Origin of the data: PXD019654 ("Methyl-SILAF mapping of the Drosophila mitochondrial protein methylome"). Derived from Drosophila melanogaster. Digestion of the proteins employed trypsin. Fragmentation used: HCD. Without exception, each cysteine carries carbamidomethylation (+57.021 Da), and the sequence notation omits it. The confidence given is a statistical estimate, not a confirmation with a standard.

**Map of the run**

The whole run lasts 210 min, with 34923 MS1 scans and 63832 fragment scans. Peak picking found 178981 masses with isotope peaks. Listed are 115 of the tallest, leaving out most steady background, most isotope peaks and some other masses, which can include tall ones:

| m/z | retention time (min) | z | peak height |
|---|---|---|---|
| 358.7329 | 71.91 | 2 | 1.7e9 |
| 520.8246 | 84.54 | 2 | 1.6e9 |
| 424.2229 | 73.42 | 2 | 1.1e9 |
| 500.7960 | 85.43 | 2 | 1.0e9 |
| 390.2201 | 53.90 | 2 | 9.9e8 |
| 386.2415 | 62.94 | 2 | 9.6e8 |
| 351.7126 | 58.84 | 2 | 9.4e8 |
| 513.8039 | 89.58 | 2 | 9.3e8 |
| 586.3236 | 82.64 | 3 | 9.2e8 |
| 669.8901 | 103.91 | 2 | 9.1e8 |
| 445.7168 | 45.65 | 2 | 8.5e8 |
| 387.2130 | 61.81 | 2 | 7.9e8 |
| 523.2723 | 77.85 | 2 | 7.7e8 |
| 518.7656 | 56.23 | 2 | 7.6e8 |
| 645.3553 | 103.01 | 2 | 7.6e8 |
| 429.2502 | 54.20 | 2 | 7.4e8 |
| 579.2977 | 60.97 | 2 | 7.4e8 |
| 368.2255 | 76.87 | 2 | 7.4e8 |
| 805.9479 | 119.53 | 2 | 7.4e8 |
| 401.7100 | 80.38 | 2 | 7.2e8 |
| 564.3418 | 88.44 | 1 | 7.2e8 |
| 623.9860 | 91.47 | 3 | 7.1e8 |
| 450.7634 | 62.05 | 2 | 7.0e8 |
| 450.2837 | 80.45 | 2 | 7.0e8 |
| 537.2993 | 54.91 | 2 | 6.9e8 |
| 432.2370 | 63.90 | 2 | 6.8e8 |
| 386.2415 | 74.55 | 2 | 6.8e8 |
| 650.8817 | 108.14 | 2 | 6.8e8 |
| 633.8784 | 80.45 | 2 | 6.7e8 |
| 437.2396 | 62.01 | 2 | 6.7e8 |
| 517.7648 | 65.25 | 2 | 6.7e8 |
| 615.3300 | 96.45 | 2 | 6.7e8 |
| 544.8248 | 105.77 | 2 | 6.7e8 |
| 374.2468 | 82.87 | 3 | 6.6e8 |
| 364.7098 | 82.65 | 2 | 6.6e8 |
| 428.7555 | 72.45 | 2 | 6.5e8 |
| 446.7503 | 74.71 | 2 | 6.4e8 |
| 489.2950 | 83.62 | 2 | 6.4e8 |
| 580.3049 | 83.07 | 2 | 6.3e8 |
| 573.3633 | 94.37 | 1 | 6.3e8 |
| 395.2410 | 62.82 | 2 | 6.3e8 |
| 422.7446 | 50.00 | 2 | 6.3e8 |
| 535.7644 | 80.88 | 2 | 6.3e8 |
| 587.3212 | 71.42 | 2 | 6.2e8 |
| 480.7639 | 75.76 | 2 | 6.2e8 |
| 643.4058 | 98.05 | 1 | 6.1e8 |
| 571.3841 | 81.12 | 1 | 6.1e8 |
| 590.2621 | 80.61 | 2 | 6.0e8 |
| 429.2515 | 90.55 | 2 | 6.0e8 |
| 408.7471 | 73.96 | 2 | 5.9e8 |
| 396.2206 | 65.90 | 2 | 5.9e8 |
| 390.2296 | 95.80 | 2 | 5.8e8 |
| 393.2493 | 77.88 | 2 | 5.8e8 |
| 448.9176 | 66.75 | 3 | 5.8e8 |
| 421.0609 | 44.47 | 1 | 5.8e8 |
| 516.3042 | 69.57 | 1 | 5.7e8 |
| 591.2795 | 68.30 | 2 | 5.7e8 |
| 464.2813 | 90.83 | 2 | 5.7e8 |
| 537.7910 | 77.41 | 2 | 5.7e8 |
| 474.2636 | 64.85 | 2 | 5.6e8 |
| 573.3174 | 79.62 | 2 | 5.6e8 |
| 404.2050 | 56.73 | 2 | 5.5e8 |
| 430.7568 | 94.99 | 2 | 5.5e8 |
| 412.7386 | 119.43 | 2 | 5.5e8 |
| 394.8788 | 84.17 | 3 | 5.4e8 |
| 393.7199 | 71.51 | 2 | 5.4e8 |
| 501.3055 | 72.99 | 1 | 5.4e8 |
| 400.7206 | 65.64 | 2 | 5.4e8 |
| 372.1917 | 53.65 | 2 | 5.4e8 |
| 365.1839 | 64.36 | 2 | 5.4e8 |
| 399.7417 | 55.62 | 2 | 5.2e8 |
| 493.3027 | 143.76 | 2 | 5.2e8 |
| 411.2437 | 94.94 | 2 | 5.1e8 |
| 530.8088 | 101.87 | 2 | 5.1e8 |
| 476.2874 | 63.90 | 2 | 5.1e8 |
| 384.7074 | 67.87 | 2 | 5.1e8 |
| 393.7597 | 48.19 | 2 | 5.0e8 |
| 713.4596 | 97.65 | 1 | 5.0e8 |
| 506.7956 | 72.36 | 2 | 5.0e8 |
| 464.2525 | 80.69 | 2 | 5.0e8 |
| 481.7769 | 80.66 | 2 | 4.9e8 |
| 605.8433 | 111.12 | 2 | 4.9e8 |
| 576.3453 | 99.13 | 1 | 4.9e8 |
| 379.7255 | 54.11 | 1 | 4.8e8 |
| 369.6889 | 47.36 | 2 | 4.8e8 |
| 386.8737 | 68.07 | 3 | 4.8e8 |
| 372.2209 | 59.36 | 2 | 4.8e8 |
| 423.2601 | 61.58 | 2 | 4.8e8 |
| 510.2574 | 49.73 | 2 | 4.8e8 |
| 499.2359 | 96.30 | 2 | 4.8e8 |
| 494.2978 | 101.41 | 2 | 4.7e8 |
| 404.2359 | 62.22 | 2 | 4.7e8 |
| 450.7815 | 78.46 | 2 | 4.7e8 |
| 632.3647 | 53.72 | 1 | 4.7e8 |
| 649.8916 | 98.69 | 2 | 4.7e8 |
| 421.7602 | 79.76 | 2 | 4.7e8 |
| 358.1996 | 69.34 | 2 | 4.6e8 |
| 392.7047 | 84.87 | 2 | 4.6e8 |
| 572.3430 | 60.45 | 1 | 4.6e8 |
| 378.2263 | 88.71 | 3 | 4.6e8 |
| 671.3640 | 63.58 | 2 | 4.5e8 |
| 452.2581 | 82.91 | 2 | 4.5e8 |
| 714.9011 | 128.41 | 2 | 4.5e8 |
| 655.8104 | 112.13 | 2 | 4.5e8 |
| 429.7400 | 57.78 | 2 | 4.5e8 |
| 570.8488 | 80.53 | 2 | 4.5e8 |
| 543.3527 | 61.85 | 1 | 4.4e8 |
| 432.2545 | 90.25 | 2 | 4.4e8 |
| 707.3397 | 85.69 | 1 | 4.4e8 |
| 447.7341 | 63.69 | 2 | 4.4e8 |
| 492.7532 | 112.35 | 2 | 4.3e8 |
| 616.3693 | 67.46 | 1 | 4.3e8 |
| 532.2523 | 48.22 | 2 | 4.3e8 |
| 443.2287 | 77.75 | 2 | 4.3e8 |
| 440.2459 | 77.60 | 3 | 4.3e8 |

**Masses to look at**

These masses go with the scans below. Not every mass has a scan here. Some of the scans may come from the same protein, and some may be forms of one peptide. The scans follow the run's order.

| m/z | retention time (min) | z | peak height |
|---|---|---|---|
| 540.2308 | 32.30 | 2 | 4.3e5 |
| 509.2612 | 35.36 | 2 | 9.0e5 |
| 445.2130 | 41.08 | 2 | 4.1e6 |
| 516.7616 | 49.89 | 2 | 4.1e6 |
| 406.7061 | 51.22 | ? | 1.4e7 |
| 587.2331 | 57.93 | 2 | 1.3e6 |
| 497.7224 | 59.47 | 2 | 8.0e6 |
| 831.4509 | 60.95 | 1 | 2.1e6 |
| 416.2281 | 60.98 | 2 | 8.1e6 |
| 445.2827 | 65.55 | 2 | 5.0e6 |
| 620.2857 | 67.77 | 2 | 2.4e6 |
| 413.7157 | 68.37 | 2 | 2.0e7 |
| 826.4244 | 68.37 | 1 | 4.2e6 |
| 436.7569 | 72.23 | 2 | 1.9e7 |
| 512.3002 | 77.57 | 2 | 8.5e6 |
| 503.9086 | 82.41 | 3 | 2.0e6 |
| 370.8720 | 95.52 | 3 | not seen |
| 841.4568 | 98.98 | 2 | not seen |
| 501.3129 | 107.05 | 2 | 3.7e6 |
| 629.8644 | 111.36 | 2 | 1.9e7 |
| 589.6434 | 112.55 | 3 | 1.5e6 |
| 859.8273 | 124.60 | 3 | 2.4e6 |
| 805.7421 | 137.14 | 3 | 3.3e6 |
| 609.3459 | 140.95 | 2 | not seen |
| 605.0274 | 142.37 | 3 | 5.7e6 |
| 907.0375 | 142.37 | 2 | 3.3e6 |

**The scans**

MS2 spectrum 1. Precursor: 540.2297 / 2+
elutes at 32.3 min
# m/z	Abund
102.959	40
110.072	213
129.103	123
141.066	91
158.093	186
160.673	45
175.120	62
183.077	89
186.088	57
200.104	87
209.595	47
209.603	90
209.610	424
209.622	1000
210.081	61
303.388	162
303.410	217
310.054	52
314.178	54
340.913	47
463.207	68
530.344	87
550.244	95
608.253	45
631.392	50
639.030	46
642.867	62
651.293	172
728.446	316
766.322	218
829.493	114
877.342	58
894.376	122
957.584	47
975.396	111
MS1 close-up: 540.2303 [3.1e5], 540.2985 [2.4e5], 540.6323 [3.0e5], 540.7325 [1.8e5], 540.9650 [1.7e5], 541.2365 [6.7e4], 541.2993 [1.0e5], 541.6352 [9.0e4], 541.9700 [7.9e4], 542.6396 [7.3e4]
What each peak is: [(158.093, "a2"), (175.120, "y1"), (186.088, "b2"), (463.207, "y3"), (550.244, "y4"), (651.293, "y5"), (766.322, "y6"), (877.342, "y7-NH3"), (894.376, "y7")]
Leading candidate: NAQDTSQCR (confidence 90%)

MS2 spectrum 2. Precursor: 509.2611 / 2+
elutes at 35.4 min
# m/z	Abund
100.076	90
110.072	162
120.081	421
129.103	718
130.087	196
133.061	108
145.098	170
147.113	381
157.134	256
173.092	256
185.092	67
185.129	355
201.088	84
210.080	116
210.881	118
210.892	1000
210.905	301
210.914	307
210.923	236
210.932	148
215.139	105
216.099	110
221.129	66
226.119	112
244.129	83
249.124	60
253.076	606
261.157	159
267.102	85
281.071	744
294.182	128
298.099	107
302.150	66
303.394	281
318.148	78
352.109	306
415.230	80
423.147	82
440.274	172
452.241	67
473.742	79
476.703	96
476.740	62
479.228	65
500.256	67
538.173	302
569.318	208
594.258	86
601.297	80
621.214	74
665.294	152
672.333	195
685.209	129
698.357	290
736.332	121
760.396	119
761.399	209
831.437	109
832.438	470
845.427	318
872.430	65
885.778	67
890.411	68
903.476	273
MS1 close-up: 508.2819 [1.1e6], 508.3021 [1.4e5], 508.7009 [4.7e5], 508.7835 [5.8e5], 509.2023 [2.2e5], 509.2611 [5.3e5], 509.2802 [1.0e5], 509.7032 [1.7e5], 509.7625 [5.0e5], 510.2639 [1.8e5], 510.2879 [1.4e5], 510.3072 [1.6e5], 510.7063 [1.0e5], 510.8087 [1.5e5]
What each peak is: [(110.072, "Imm-H"), (120.081, "Imm-F"), (129.103, "y1-H2O"), (130.087, "y1-NH3"), (145.098, "a2"), (147.113, "y1"), (173.092, "b2"), (302.150, "b3-H2O"), (440.274, "y3"), (473.742, "y7++"), (500.256, "prec-H2O++"), (569.318, "y4"), (698.357, "y5"), (845.427, "y6")]
Leading candidate: ATFEEHRK (confidence 99%)

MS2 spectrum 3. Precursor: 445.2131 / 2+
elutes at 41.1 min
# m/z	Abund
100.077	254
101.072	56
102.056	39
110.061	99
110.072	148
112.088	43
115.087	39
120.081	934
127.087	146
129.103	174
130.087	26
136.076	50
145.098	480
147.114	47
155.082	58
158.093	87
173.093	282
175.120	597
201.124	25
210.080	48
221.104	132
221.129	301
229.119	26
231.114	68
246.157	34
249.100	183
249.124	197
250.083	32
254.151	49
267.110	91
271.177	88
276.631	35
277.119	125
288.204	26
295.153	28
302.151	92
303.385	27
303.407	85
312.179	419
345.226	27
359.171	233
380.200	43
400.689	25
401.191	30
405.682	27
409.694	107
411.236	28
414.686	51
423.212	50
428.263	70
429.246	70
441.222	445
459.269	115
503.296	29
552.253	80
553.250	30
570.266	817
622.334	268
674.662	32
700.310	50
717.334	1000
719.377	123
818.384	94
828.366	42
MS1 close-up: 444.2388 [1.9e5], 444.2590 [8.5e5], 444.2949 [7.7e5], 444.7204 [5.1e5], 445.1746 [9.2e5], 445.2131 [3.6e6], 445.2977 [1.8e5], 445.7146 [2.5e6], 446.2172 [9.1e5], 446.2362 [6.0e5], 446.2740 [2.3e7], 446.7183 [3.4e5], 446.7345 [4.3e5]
Against scan 2, this peptide measures about 128.10 Da lighter. Recurring here: scan 2's b2. Moved by the same mass, divided by the ion's charge: that scan's y3 to 312.179 (y2 here), y4 to 441.222 (y3 here), y5 to 570.266 (y4 here), y6 to 717.334 (y5 here), y7++ to 409.694 (y6++ here).
What each peak is: [(102.056, "Imm-E"), (110.072, "Imm-H"), (112.088, "Imm-R-NH3"), (120.081, "Imm-F"), (145.098, "a2"), (155.082, "b2-H2O"), (158.093, "y1-NH3"), (173.093, "b2"), (175.120, "y1"), (221.129, "internal TF-CO"), (231.114, "internal TF-H2O"), (249.100, "internal EH-H2O"), (249.124, "internal TF"), (267.110, "internal EH"), (276.631, "y4-H2O++"), (277.119, "internal FE"), (295.153, "y2-NH3"), (302.151, "b3-H2O"), (312.179, "y2"), (359.171, "y5++"), (400.689, "y6-H2O++"), (409.694, "y6++"), (423.212, "y3-H2O"), (441.222, "y3"), (552.253, "y4-H2O"), (570.266, "y4"), (700.310, "y5-NH3"), (717.334, "y5"), (818.384, "y6")]
Leading candidate: ATFEEHR (confidence 99%)

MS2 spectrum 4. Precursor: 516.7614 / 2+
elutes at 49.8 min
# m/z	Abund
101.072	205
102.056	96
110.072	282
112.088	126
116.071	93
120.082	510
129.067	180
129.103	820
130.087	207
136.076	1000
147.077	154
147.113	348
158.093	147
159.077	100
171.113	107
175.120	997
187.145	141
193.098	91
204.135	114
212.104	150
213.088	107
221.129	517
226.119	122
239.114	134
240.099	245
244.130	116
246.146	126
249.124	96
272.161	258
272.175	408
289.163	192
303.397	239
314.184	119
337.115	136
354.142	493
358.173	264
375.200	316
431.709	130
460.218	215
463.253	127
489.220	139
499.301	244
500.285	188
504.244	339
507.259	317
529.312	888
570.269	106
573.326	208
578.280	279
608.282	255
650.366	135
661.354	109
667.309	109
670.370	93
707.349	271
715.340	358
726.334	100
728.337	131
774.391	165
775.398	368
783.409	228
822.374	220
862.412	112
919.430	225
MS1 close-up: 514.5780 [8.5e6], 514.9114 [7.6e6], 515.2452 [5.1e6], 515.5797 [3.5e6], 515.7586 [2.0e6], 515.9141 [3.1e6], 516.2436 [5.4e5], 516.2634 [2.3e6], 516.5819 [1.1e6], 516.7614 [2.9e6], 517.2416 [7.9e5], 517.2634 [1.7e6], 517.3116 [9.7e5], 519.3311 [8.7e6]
What each peak is: [(101.072, "Imm-Q"), (110.072, "Imm-H"), (120.082, "Imm-F"), (129.103, "y1-H2O"), (130.087, "y1-NH3"), (147.113, "y1"), (171.113, "b2"), (358.173, "y6++"), (431.709, "y7++"), (460.218, "y8++"), (463.253, "y4"), (570.269, "b5"), (578.280, "y5"), (715.340, "y6"), (862.412, "y7"), (919.430, "y8")]
Leading candidate: LGFHDQSTK (confidence 99%)

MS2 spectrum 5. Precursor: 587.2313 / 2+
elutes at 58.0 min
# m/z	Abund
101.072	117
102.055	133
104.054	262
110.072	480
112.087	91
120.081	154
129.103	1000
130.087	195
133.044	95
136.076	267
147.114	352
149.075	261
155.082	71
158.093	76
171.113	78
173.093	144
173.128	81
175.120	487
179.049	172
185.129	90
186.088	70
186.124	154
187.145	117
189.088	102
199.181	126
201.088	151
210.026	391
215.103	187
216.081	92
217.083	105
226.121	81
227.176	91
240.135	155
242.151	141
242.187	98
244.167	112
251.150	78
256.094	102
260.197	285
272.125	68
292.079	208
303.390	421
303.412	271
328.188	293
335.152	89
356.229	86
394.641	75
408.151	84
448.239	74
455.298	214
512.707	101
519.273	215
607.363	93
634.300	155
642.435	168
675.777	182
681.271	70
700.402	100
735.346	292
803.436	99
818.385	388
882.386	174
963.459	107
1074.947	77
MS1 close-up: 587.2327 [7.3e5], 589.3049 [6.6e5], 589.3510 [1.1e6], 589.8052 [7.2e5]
What each peak is: [(104.054, "Imm-M"), (112.087, "Imm-R-NH3"), (133.044, "Imm-C(cam)"), (158.093, "y1-NH3"), (175.120, "y1"), (292.079, "b2"), (335.152, "y2"), (448.239, "y3"), (512.707, "y8-H2O++"), (519.273, "y4"), (634.300, "y5"), (735.346, "y6"), (818.385, "y7-CH4SO"), (882.386, "y7")]
Leading candidate: MCM(+15.99)TDALCR (confidence 99%)

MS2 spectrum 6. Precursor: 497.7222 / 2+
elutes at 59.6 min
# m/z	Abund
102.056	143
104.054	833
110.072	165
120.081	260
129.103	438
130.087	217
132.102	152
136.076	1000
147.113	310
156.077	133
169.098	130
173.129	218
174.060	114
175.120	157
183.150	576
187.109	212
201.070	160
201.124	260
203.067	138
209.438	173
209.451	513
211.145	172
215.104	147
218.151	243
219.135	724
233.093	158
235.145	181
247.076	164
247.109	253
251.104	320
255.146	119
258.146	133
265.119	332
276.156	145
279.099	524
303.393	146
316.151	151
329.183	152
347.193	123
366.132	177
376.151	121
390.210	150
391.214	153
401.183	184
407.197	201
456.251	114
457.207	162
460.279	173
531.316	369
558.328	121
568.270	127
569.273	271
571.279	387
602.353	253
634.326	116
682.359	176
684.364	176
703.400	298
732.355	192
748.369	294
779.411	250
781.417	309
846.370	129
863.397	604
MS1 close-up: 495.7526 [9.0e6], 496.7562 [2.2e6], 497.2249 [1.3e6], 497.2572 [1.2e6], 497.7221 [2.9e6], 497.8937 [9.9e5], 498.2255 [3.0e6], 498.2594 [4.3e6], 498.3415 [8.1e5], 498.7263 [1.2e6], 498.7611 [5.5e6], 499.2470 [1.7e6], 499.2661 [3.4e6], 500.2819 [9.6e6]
What each peak is: [(102.056, "Imm-E"), (104.054, "Imm-M"), (129.103, "y1-H2O"), (130.087, "y1-NH3"), (147.113, "y1"), (247.076, "b2"), (258.146, "y2-H2O"), (276.156, "y2"), (407.197, "y3"), (634.326, "y5"), (748.369, "y6"), (846.370, "y7-NH3"), (863.397, "y7")]
Leading candidate: MDNNLMEK (confidence 99%)

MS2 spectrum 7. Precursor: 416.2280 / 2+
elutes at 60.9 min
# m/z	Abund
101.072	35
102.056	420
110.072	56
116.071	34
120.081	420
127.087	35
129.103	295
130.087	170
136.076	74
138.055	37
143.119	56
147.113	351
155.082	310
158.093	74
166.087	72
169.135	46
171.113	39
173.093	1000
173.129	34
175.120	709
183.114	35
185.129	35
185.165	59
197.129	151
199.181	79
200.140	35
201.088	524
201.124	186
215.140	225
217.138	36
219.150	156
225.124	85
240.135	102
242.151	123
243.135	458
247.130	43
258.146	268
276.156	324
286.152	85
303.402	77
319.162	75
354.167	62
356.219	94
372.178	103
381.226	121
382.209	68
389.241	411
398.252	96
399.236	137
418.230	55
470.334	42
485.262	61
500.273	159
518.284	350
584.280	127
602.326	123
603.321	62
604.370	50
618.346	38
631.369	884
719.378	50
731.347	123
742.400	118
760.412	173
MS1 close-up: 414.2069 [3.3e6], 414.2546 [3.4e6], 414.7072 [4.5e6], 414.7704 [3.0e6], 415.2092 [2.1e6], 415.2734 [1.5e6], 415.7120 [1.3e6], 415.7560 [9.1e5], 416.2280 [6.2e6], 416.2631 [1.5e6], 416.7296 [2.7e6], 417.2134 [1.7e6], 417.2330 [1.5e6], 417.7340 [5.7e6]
What each peak is: [(102.056, "Imm-E"), (129.103, "y1-H2O"), (130.087, "y1-NH3"), (147.113, "y1"), (173.093, "a2"), (201.088, "b2"), (215.140, "internal EI-CO"), (225.124, "internal EI-H2O"), (243.135, "internal EI"), (258.146, "y2-H2O"), (276.156, "y2"), (354.167, "internal EIE-H2O"), (356.219, "internal IEI"), (372.178, "internal EIE"), (389.241, "y3"), (485.262, "internal EIEI"), (500.273, "y4-H2O"), (518.284, "y4"), (631.369, "y5"), (742.400, "y6-H2O"), (760.412, "y6")]
Leading candidate: AEIEIEK (confidence 99%)

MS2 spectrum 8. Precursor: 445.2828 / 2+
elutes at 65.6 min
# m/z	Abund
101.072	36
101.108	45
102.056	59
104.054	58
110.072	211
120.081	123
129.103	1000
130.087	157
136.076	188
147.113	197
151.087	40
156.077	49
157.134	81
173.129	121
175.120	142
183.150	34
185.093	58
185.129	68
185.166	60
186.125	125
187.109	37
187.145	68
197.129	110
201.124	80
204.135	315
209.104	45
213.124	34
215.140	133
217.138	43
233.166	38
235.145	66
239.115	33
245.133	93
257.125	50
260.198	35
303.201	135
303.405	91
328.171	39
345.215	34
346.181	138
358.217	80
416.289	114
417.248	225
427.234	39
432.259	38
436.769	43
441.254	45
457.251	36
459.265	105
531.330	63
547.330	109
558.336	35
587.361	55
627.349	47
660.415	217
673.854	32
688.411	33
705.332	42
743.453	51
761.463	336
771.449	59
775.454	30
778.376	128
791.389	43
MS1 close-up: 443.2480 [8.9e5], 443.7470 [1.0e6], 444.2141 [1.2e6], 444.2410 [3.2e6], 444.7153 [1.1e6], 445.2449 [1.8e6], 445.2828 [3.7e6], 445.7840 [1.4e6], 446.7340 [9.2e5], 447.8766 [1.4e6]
What each peak is: [(101.108, "a1"), (104.054, "Imm-M"), (129.103, "y1-H2O"), (130.087, "y1-NH3"), (147.113, "y1"), (186.125, "y2-H2O"), (187.109, "y2-NH3"), (204.135, "y2"), (213.124, "b2-NH3"), (303.201, "y3"), (328.171, "internal TLM-H2O"), (346.181, "internal TLM"), (358.217, "internal LML"), (416.289, "y4"), (436.769, "prec-NH3++"), (457.251, "b4-NH3"), (459.265, "internal TLML"), (547.330, "y5"), (587.361, "b5"), (660.415, "y6"), (743.453, "b7"), (761.463, "y7")]
Leading candidate: KTLMLVGK (confidence 99%)

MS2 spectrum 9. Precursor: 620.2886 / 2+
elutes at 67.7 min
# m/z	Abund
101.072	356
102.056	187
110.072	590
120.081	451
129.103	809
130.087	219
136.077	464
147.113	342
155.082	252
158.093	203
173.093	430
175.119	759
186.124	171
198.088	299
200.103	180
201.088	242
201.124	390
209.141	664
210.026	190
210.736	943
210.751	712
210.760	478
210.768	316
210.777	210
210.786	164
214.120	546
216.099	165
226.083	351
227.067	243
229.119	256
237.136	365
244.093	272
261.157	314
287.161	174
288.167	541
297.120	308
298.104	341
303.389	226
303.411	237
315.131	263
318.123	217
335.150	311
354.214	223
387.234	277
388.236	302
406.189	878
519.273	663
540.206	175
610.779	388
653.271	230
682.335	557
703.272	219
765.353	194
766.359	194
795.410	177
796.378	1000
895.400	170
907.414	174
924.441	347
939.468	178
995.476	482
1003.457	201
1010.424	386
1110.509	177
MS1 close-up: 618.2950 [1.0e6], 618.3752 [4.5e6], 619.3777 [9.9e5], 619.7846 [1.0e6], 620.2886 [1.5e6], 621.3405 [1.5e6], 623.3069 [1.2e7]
What each peak is: [(101.072, "a1"), (136.077, "Imm-Y"), (158.093, "y1-NH3"), (175.119, "y1"), (200.103, "internal AQ"), (216.099, "a2"), (226.083, "b2-H2O"), (227.067, "b2-NH3"), (244.093, "b2"), (297.120, "b3-H2O"), (298.104, "b3-NH3"), (315.131, "b3"), (318.123, "y2-NH3"), (335.150, "y2"), (406.189, "y3"), (519.273, "y4"), (540.206, "b5-NH3"), (610.779, "prec-H2O++"), (682.335, "y5"), (703.272, "b6-NH3"), (796.378, "y6"), (907.414, "y7-NH3"), (924.441, "y7"), (995.476, "y8"), (1110.509, "y9")]
Leading candidate: QDAQNYLACR as its M+1 isotope (confidence 99%)

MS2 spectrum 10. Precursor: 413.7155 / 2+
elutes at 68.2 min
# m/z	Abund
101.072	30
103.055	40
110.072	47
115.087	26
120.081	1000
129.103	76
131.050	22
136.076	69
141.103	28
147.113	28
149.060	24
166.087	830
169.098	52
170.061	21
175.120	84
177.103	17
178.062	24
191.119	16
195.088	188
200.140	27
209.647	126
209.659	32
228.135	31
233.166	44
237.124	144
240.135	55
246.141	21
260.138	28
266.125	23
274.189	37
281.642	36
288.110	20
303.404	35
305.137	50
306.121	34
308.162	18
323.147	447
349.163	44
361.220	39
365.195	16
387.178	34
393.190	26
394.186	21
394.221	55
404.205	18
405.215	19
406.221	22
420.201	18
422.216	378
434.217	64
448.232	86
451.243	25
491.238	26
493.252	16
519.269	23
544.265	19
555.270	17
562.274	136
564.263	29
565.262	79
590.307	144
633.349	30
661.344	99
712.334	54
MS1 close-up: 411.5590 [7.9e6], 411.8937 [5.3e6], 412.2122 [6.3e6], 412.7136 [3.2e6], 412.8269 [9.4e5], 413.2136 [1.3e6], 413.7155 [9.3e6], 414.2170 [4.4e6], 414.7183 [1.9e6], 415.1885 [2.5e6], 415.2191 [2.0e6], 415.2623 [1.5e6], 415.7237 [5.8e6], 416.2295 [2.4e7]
What each peak is: [(101.072, "Imm-Q"), (110.072, "Imm-H"), (120.081, "Imm-F"), (141.103, "internal PA-CO"), (166.087, "y1"), (169.098, "internal PA"), (195.088, "b2"), (200.140, "internal QV-CO"), (228.135, "internal QV"), (237.124, "y2"), (240.135, "internal PAA"), (260.138, "b5++"), (266.125, "internal HQ"), (305.137, "b3-H2O"), (306.121, "b3-NH3"), (308.162, "y3"), (323.147, "b3"), (365.195, "internal HQV"), (394.221, "a4"), (404.205, "b4-H2O"), (405.215, "y4"), (422.216, "b4"), (519.269, "b5"), (590.307, "b6"), (633.349, "a7"), (661.344, "b7")]
Leading candidate: GHQVPAAF (confidence 99%)

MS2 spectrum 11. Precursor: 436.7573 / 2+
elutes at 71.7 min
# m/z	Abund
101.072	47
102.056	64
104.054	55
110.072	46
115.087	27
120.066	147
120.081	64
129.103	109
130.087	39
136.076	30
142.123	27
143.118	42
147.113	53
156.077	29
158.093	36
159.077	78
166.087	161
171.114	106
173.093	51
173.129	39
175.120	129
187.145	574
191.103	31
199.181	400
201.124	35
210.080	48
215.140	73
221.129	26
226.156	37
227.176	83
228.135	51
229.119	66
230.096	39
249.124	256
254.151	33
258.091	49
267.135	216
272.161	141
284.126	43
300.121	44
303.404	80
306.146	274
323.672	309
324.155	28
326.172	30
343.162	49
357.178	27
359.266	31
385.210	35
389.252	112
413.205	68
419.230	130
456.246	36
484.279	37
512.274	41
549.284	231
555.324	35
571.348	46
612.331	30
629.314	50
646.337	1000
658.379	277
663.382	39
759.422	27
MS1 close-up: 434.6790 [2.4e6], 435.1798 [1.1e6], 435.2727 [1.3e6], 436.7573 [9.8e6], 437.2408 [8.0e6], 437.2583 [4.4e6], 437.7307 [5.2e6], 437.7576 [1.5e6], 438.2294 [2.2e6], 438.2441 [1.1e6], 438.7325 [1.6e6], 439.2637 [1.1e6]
What each peak is: [(158.093, "y1-NH3"), (175.120, "y1"), (199.181, "a2"), (227.176, "b2"), (323.672, "y5++"), (389.252, "y3"), (549.284, "y4"), (629.314, "y5-NH3"), (646.337, "y5"), (759.422, "y6")]
Leading candidate: ILPCTLR (confidence 98%)

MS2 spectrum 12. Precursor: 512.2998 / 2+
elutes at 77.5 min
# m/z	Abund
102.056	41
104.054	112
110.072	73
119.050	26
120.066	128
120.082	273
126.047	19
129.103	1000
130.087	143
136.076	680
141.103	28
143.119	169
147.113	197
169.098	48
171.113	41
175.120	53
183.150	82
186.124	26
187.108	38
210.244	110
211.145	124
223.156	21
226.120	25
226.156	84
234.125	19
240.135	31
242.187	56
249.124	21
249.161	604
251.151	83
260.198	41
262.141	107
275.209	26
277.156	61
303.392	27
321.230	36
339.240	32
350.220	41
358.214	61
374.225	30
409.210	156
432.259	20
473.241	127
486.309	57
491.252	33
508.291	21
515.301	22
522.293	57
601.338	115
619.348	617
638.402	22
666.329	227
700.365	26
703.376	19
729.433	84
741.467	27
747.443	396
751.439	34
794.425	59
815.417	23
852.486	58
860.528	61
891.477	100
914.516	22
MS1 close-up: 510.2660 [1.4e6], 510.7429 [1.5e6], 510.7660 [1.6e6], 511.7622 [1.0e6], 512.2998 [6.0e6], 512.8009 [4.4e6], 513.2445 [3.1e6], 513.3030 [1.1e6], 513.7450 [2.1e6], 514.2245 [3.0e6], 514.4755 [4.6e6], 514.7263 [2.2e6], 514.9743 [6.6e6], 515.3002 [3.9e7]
What each peak is: [(120.082, "Imm-F"), (129.103, "y1-H2O"), (130.087, "y1-NH3"), (136.076, "Imm-Y"), (147.113, "y1"), (183.150, "internal PL-CO"), (211.145, "internal PL"), (226.156, "internal KP"), (242.187, "internal IK"), (249.161, "a2"), (262.141, "y2"), (277.156, "b2"), (339.240, "internal IKP"), (358.214, "internal PLF"), (374.225, "y6++"), (409.210, "y3"), (473.241, "internal PLFD"), (486.309, "internal KPLF"), (522.293, "y4"), (601.338, "y5-H2O"), (619.348, "y5"), (729.433, "y6-H2O"), (747.443, "y6"), (860.528, "y7")]
Leading candidate: YIKPLFDK (confidence 99%)

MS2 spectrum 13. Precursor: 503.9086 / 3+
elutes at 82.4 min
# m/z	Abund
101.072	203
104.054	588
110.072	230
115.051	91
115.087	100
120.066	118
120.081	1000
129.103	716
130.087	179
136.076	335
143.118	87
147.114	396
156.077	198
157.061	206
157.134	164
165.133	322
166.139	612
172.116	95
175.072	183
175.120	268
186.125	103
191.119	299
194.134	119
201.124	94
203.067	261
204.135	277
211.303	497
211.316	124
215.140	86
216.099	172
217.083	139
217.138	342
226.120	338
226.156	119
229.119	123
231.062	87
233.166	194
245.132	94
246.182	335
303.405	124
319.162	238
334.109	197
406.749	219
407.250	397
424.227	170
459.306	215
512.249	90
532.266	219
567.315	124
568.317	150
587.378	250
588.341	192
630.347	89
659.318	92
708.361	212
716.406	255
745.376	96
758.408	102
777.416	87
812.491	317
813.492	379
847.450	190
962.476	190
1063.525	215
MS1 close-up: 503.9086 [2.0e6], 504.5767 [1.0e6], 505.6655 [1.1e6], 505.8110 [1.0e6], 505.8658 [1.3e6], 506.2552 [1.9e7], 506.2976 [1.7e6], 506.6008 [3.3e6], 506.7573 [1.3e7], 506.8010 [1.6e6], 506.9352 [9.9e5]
What each peak is: [(101.072, "Imm-Q"), (104.054, "Imm-M"), (175.072, "a2"), (175.120, "y1"), (203.067, "b2"), (334.109, "b3"), (424.227, "y7++"), (459.306, "y4"), (532.266, "y9++"), (716.406, "y6"), (847.450, "y7"), (962.476, "y8"), (1063.525, "y9")]
Leading candidate: SDMITDMQEGVKR (confidence 99%)

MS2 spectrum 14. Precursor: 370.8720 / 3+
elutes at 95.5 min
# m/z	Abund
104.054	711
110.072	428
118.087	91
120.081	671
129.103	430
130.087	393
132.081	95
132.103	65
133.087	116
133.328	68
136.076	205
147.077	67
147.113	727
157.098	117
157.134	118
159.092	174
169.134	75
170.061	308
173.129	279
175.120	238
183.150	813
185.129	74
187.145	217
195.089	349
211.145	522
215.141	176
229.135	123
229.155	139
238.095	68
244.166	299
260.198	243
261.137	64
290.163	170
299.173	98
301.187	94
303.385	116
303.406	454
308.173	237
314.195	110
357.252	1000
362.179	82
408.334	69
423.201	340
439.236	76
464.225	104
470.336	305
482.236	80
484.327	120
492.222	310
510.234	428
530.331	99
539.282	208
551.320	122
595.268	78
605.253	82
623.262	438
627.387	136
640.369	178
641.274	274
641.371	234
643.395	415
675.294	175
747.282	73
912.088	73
What each peak is: [(104.054, "Imm-M"), (110.072, "Imm-H"), (129.103, "y1-H2O"), (130.087, "y1-NH3"), (147.113, "y1"), (183.150, "internal LP-CO"), (195.089, "b2"), (211.145, "internal LP"), (260.198, "y2"), (290.163, "b3-H2O"), (308.173, "b3"), (357.252, "y3"), (423.201, "b4"), (470.336, "y4"), (482.236, "a5"), (492.222, "b5-H2O"), (510.234, "b5"), (623.262, "b6-H2O"), (641.274, "b6")]
Leading candidate: HGLDSMLPIK (confidence 99%)

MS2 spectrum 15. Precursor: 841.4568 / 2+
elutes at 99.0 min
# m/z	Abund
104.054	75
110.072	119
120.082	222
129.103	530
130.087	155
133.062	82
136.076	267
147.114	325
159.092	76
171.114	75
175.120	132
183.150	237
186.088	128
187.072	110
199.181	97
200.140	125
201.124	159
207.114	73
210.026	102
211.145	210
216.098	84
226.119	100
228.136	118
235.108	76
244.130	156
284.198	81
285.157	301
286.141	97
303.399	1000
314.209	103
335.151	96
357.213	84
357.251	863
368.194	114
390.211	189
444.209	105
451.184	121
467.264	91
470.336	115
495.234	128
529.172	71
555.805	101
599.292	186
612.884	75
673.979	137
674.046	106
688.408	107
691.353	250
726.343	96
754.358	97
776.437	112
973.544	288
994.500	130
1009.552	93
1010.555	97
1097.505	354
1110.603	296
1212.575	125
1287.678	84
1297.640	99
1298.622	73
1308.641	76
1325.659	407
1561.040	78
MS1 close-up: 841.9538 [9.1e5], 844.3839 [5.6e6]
Compared with scan 14, the neutral mass is about 571.30 Da heavier. Recurring here: that scan's y1, y3 and y4. Moved by the same mass: scan 14's b4 to 994.500 (b10 here), b6 to 1212.575 (b12 here).
What each peak is: [(104.054, "Imm-M"), (110.072, "Imm-H"), (129.103, "y1-H2O"), (130.087, "y1-NH3"), (147.114, "y1"), (216.098, "b3"), (286.141, "internal GLD"), (357.213, "internal LDK"), (357.251, "y3"), (444.209, "b5"), (470.336, "y4"), (555.805, "y10++"), (688.408, "y6"), (691.353, "b7-H2O"), (973.544, "y9"), (994.500, "b10"), (1110.603, "y10"), (1212.575, "b12"), (1308.641, "b13-NH3"), (1325.659, "b13")]
Leading candidate: ASGLDKHGLDSMLPIK (confidence 99%)

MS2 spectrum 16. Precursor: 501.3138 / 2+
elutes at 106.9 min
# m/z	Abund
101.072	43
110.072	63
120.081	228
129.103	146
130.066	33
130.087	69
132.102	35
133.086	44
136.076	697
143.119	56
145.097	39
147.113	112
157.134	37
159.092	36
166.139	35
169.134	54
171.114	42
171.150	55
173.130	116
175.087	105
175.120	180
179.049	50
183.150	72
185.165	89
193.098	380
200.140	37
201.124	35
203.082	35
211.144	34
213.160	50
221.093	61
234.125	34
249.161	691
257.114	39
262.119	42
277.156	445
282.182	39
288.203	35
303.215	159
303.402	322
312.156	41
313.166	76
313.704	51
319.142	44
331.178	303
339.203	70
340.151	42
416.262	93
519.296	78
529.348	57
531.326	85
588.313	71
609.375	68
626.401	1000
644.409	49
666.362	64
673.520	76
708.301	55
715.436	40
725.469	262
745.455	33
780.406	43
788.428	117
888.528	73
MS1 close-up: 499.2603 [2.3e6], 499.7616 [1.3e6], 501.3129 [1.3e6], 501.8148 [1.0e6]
What each peak is: [(101.072, "Imm-Q"), (136.076, "Imm-Y"), (175.120, "y1"), (183.150, "internal PI-CO"), (211.144, "internal PI"), (249.161, "a2"), (277.156, "b2"), (288.203, "y2"), (313.704, "y5++"), (339.203, "internal PIQ"), (416.262, "y3"), (529.348, "y4"), (609.375, "y5-NH3"), (626.401, "y5"), (725.469, "y6"), (888.528, "y7")]
Leading candidate: LYVPIQLR (confidence 99%)

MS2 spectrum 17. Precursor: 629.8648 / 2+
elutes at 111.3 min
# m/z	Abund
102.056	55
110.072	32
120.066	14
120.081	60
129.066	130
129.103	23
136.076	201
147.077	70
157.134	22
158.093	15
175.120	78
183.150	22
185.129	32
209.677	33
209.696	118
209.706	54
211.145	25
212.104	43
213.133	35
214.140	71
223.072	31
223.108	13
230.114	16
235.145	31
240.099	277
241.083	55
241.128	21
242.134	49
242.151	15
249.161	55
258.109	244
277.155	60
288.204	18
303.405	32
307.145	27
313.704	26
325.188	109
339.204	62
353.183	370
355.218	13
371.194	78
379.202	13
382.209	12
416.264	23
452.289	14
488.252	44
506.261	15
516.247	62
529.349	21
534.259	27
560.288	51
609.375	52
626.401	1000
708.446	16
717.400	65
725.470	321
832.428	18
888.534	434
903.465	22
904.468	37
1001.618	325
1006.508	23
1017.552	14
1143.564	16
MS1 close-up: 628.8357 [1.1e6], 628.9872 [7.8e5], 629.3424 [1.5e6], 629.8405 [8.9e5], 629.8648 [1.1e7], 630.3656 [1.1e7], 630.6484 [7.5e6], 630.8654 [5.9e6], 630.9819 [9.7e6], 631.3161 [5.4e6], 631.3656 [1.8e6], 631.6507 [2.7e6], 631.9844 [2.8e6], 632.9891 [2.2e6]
Against scan 16, the neutral mass is about 257.10 Da heavier. The peaks in common include that scan's y1, y2, y3, y4, y5, y5++, y6 and y7. Moved by the same mass: scan 16's b2 to 534.259 (b4 here).
What each peak is: [(102.056, "a1"), (136.076, "Imm-Y"), (158.093, "y1-NH3"), (175.120, "y1"), (183.150, "internal PI-CO"), (211.145, "internal PI"), (230.114, "a2"), (240.099, "b2-H2O"), (241.083, "b2-NH3"), (242.151, "internal QL"), (249.161, "internal LY-CO"), (258.109, "b2"), (277.155, "internal LY"), (288.204, "y2"), (313.704, "y5++"), (339.204, "internal PIQ"), (353.183, "b3-H2O"), (371.194, "b3"), (416.264, "y3"), (452.289, "internal PIQL"), (506.261, "a4"), (516.247, "b4-H2O"), (529.349, "y4"), (534.259, "b4"), (609.375, "y5-NH3"), (626.401, "y5"), (708.446, "y6-NH3"), (725.470, "y6"), (888.534, "y7"), (1001.618, "y8")]
Leading candidate: EQLYVPIQLR (confidence 99%)

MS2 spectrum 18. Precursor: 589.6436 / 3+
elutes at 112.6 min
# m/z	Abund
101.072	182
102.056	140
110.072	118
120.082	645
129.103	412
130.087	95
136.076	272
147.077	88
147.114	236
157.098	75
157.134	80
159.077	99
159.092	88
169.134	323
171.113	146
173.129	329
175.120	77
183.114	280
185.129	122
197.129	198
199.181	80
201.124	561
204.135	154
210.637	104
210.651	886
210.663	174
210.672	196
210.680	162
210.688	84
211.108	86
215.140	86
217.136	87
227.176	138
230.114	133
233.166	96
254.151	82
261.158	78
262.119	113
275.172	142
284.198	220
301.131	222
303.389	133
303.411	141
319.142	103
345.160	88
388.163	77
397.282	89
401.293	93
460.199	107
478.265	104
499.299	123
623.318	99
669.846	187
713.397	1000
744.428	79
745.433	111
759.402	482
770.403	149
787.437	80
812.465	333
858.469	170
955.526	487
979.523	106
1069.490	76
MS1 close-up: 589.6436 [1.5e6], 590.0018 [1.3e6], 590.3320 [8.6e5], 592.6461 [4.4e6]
What each peak is: [(102.056, "a1"), (120.082, "Imm-F"), (129.103, "y1-H2O"), (130.087, "y1-NH3"), (147.114, "y1"), (201.124, "a2"), (204.135, "y2"), (211.108, "b2-H2O"), (275.172, "y3"), (623.318, "y6"), (669.846, "y12++"), (979.523, "b9-H2O"), (1069.490, "y10")]
Leading candidate: EVSILRPSDFSFNAGK (confidence 90%)

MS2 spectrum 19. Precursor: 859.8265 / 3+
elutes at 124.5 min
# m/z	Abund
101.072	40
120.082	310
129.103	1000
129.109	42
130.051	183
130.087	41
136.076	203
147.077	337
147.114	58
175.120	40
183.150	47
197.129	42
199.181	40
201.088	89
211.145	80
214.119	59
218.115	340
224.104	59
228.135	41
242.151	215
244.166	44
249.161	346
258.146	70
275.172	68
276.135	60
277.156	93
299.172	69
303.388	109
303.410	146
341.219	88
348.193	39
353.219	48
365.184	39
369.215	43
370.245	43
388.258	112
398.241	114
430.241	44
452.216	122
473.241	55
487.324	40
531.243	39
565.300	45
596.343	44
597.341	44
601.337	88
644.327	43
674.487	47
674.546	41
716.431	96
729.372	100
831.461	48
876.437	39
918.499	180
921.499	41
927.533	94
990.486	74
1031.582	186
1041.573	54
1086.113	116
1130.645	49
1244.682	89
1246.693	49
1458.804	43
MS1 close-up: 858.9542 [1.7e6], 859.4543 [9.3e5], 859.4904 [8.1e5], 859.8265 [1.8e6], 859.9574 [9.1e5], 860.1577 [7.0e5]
What each peak is: [(101.072, "Imm-Q"), (120.082, "Imm-F"), (129.103, "y1-H2O"), (130.087, "y1-NH3"), (136.076, "Imm-Y"), (147.114, "y1"), (244.166, "y4++"), (249.161, "a2"), (258.146, "y2-NH3"), (275.172, "y2"), (277.156, "b2"), (341.219, "internal QVL"), (370.245, "y3-H2O"), (388.258, "y3"), (430.241, "b7-H2O++"), (473.241, "internal PLFD"), (487.324, "y4"), (601.337, "internal PLFDK"), (716.431, "y6"), (831.461, "y7"), (918.499, "y8"), (1031.582, "y9"), (1086.113, "y19++"), (1130.645, "y10"), (1244.682, "y11")]
Leading candidate: YIKPLFDKLNVNVISDTQVLQK as its M+2 isotope (confidence 98%)

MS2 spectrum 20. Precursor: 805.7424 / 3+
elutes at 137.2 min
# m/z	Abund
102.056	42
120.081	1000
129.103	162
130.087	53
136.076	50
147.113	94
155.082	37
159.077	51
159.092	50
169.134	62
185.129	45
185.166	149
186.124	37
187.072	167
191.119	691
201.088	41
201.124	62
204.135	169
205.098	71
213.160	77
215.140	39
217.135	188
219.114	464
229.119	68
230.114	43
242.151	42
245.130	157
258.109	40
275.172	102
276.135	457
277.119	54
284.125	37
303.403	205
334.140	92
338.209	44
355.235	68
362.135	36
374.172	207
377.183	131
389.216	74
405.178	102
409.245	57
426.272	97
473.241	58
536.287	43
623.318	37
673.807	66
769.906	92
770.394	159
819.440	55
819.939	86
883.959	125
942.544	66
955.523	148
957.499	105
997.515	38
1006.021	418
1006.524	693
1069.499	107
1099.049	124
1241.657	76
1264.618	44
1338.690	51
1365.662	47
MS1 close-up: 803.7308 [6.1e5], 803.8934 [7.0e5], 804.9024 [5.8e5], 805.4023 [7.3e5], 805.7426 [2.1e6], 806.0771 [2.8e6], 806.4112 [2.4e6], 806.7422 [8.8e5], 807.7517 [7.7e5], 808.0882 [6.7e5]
Compared with scan 18, the neutral mass is about 648.30 Da heavier. The peaks in common include that scan's y1, y2, y3, y6 and y10.
What each peak is: [(102.056, "Imm-E"), (120.081, "Imm-F"), (129.103, "y1-H2O"), (130.087, "y1-NH3"), (147.113, "y1"), (159.077, "internal GE-CO"), (186.124, "y2-H2O"), (187.072, "internal GE"), (191.119, "a2"), (201.124, "internal SI"), (204.135, "y2"), (205.098, "internal FG"), (217.135, "internal PF-CO"), (219.114, "b2"), (229.119, "internal EV"), (245.130, "internal PF"), (275.172, "y3"), (276.135, "b3"), (277.119, "internal FE"), (284.125, "internal GEP"), (334.140, "internal FGE"), (374.172, "internal EPF"), (377.183, "y7-NH3++"), (389.216, "y4"), (405.178, "b4"), (473.241, "internal PFEV"), (536.287, "y5"), (623.318, "y6"), (769.906, "y14++"), (770.394, "y7"), (819.440, "y15++"), (819.939, "y15++ isotope"), (883.959, "y16++"), (957.499, "y17++"), (997.515, "y18-NH3++"), (1006.021, "y18++"), (1006.524, "y18++ isotope"), (1069.499, "y10"), (1099.049, "y20++"), (1338.690, "y12")]
Leading candidate: AFGEPFEVSILRPSDFSFNAGK (confidence 99%)

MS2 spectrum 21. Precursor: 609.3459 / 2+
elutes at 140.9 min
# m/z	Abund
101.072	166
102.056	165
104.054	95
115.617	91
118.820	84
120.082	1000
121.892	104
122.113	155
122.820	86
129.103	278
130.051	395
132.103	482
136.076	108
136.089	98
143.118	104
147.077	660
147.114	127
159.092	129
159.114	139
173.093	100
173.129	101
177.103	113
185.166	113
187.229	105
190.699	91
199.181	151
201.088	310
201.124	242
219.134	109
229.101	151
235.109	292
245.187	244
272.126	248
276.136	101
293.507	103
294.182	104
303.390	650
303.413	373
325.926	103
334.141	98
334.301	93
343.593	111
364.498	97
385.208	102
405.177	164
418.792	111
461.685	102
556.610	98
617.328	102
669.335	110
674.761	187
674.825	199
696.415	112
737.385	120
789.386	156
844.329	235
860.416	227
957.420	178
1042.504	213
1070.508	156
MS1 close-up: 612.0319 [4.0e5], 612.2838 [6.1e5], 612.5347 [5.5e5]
What each peak is: [(101.072, "Imm-Q"), (102.056, "Imm-E"), (120.082, "Imm-F"), (132.103, "y1"), (173.093, "a2"), (201.088, "b2"), (245.187, "y2"), (272.126, "b3"), (385.208, "b4"), (405.177, "internal FQE"), (789.386, "b7"), (860.416, "b8")]
Leading candidate: AEAIFQEALIL (confidence 99%)

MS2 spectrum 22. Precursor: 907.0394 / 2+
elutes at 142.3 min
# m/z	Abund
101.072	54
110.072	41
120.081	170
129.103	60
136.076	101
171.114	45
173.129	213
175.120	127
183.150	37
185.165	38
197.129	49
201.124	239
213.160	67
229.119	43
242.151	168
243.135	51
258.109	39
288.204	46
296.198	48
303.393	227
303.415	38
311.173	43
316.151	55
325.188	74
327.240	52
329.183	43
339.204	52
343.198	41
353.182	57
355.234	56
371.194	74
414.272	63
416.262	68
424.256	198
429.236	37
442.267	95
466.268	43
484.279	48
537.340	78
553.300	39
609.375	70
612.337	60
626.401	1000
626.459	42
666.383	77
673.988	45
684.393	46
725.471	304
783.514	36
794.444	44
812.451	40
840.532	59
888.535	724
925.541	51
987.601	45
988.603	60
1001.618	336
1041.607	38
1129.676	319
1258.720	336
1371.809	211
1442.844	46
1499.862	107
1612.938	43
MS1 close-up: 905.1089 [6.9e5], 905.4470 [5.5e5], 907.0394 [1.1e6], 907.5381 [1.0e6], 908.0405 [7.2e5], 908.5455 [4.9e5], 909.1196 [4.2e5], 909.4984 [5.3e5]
Compared with scan 17, this peptide measures about 554.35 Da heavier. Shared peaks include that scan's y1, y2, y3, y5, y6, y7 and y8. Moved by the same mass: scan 17's b2 to 812.451 (b8 here), b3 to 925.541 (b9 here).
What each peak is: [(101.072, "Imm-Q"), (136.076, "Imm-Y"), (171.114, "internal LG"), (173.129, "a2"), (175.120, "y1"), (185.165, "internal VL-CO"), (197.129, "internal VP"), (201.124, "b2"), (213.160, "internal VL"), (242.151, "internal QL"), (243.135, "internal LE"), (258.109, "internal EQ"), (288.204, "y2"), (296.198, "b3-H2O"), (339.204, "internal PIQ"), (353.182, "internal LEQ-H2O"), (355.234, "internal IQL"), (371.194, "internal LEQ"), (414.272, "a5"), (416.262, "y3"), (424.256, "b5-H2O"), (442.267, "b5"), (484.279, "internal LEQL"), (537.340, "b6-H2O"), (609.375, "y5-NH3"), (626.401, "y5"), (666.383, "b7-H2O"), (684.393, "b7"), (725.471, "y6"), (794.444, "b8-H2O"), (812.451, "b8"), (888.535, "y7"), (925.541, "b9"), (1001.618, "y8"), (1129.676, "y9"), (1258.720, "y10"), (1371.809, "y11"), (1442.844, "y12"), (1499.862, "y13"), (1612.938, "y14")]
Leading candidate: TVLGALEQLYVPIQLR (confidence 99%)

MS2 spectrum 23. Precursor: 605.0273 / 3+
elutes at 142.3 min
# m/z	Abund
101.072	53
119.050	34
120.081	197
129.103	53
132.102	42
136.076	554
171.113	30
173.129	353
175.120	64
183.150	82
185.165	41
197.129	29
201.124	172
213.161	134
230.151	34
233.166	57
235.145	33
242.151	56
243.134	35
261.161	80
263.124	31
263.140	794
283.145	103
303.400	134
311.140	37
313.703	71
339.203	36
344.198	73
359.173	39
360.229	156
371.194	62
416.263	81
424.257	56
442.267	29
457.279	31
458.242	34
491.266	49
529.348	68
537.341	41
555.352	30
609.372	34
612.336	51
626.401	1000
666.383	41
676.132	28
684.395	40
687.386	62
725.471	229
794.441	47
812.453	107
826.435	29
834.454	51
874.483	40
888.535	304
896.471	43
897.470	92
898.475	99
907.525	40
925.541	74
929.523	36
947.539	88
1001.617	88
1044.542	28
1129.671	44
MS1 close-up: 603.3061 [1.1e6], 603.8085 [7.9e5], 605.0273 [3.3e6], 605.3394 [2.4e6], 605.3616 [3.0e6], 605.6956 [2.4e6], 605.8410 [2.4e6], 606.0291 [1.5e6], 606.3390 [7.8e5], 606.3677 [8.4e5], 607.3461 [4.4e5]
The same neutral mass as scan 22, at another charge and at about the same time. The peaks in common include scan 22's b9, y1, y3, y5, y6, y7, y8 and y9.
What each peak is: [(101.072, "Imm-Q"), (136.076, "Imm-Y"), (171.113, "internal LG"), (173.129, "a2"), (175.120, "y1"), (185.165, "internal VL-CO"), (197.129, "internal VP"), (201.124, "b2"), (213.161, "internal VL"), (235.145, "internal YV-CO"), (242.151, "internal QL"), (243.134, "internal LE"), (263.140, "internal YV"), (313.703, "y5++"), (339.203, "internal PIQ"), (371.194, "internal LEQ"), (416.263, "y3"), (424.257, "b5-H2O"), (442.267, "b5"), (529.348, "y4"), (537.341, "b6-H2O"), (555.352, "b6"), (609.372, "y5-NH3"), (626.401, "y5"), (666.383, "b7-H2O"), (684.395, "b7"), (725.471, "y6"), (794.441, "b8-H2O"), (812.453, "b8"), (888.535, "y7"), (907.525, "b9-H2O"), (925.541, "b9"), (1001.617, "y8"), (1129.671, "y9")]
Leading candidate: TVLGALEQLYVPIQLR (confidence 99%)

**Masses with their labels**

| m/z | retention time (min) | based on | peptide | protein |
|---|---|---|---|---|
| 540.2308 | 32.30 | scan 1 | NAQDTSQCR | LD37882p1 (E1JGR4) |
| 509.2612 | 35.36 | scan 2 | ATFEEHRK | Dip-B |
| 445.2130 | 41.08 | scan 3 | ATFEEHR | Dip-B |
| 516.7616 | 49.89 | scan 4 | LGFHDQSTK | LD37882p1 (E1JGR4) |
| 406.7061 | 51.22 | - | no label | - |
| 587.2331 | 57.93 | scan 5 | MCM(+15.99)TDALCR | Dip-B |
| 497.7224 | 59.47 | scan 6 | MDNNLMEK | LD37882p1 (E1JGR4) |
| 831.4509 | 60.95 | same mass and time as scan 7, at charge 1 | AEIEIEK | IP11341p (Q9VB17) |
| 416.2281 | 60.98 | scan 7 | AEIEIEK | IP11341p (Q9VB17) |
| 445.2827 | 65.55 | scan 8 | KTLMLVGK | Dip-B |
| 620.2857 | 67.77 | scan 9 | QDAQNYLACR as its M+1 isotope | LD37882p1 (E1JGR4) |
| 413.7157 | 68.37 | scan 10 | GHQVPAAF | Dip-B |
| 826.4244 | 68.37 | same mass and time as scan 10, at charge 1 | GHQVPAAF | Dip-B |
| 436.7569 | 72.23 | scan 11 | ILPCTLR | Dip-B |
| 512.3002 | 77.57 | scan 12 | YIKPLFDK | Dip-B |
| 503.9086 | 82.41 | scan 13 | SDMITDMQEGVKR | IP11341p (Q9VB17) |
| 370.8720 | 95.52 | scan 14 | HGLDSMLPIK | Dip-B |
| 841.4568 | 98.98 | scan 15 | ASGLDKHGLDSMLPIK | Dip-B |
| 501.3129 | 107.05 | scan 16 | LYVPIQLR | Dip-B |
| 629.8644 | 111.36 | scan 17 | EQLYVPIQLR | Dip-B |
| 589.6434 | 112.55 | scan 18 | EVSILRPSDFSFNAGK | Dip-B |
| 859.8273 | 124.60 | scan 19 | YIKPLFDKLNVNVISDTQVLQK as its M+2 isotope | Dip-B |
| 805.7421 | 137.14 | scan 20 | AFGEPFEVSILRPSDFSFNAGK | Dip-B |
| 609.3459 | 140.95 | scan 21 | AEAIFQEALIL | Dip-B |
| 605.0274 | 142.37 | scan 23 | TVLGALEQLYVPIQLR | Dip-B |
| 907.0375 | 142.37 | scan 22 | TVLGALEQLYVPIQLR | Dip-B |

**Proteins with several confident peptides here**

- Scans 1, 4, 6 and 9: 4 peptides of LD37882p1 (Dmel\CG42496, E1JGR4). These scans cover residues 43-69 and 75-83 of its 94 residues.
- Scans 2, 3, 5, 8, 10, 11, 12, 14, 15, 16, 17, 18, 19, 20, 21, 22 and 23: 16 peptides of Dipeptidase B, isoform A (Dip-B, Q9VFQ9). These scans cover residues 6-12, 39-46, 120-135, 157-167, 193-214, 249-256, 344-352, 409-430, 450-457 and 461-476 of its 508 residues.
- Scans 7 and 13: 2 peptides of IP11341p (Dmel\CG5611, Q9VB17). These scans cover residues 276-288 and 315-321 of its 326 residues.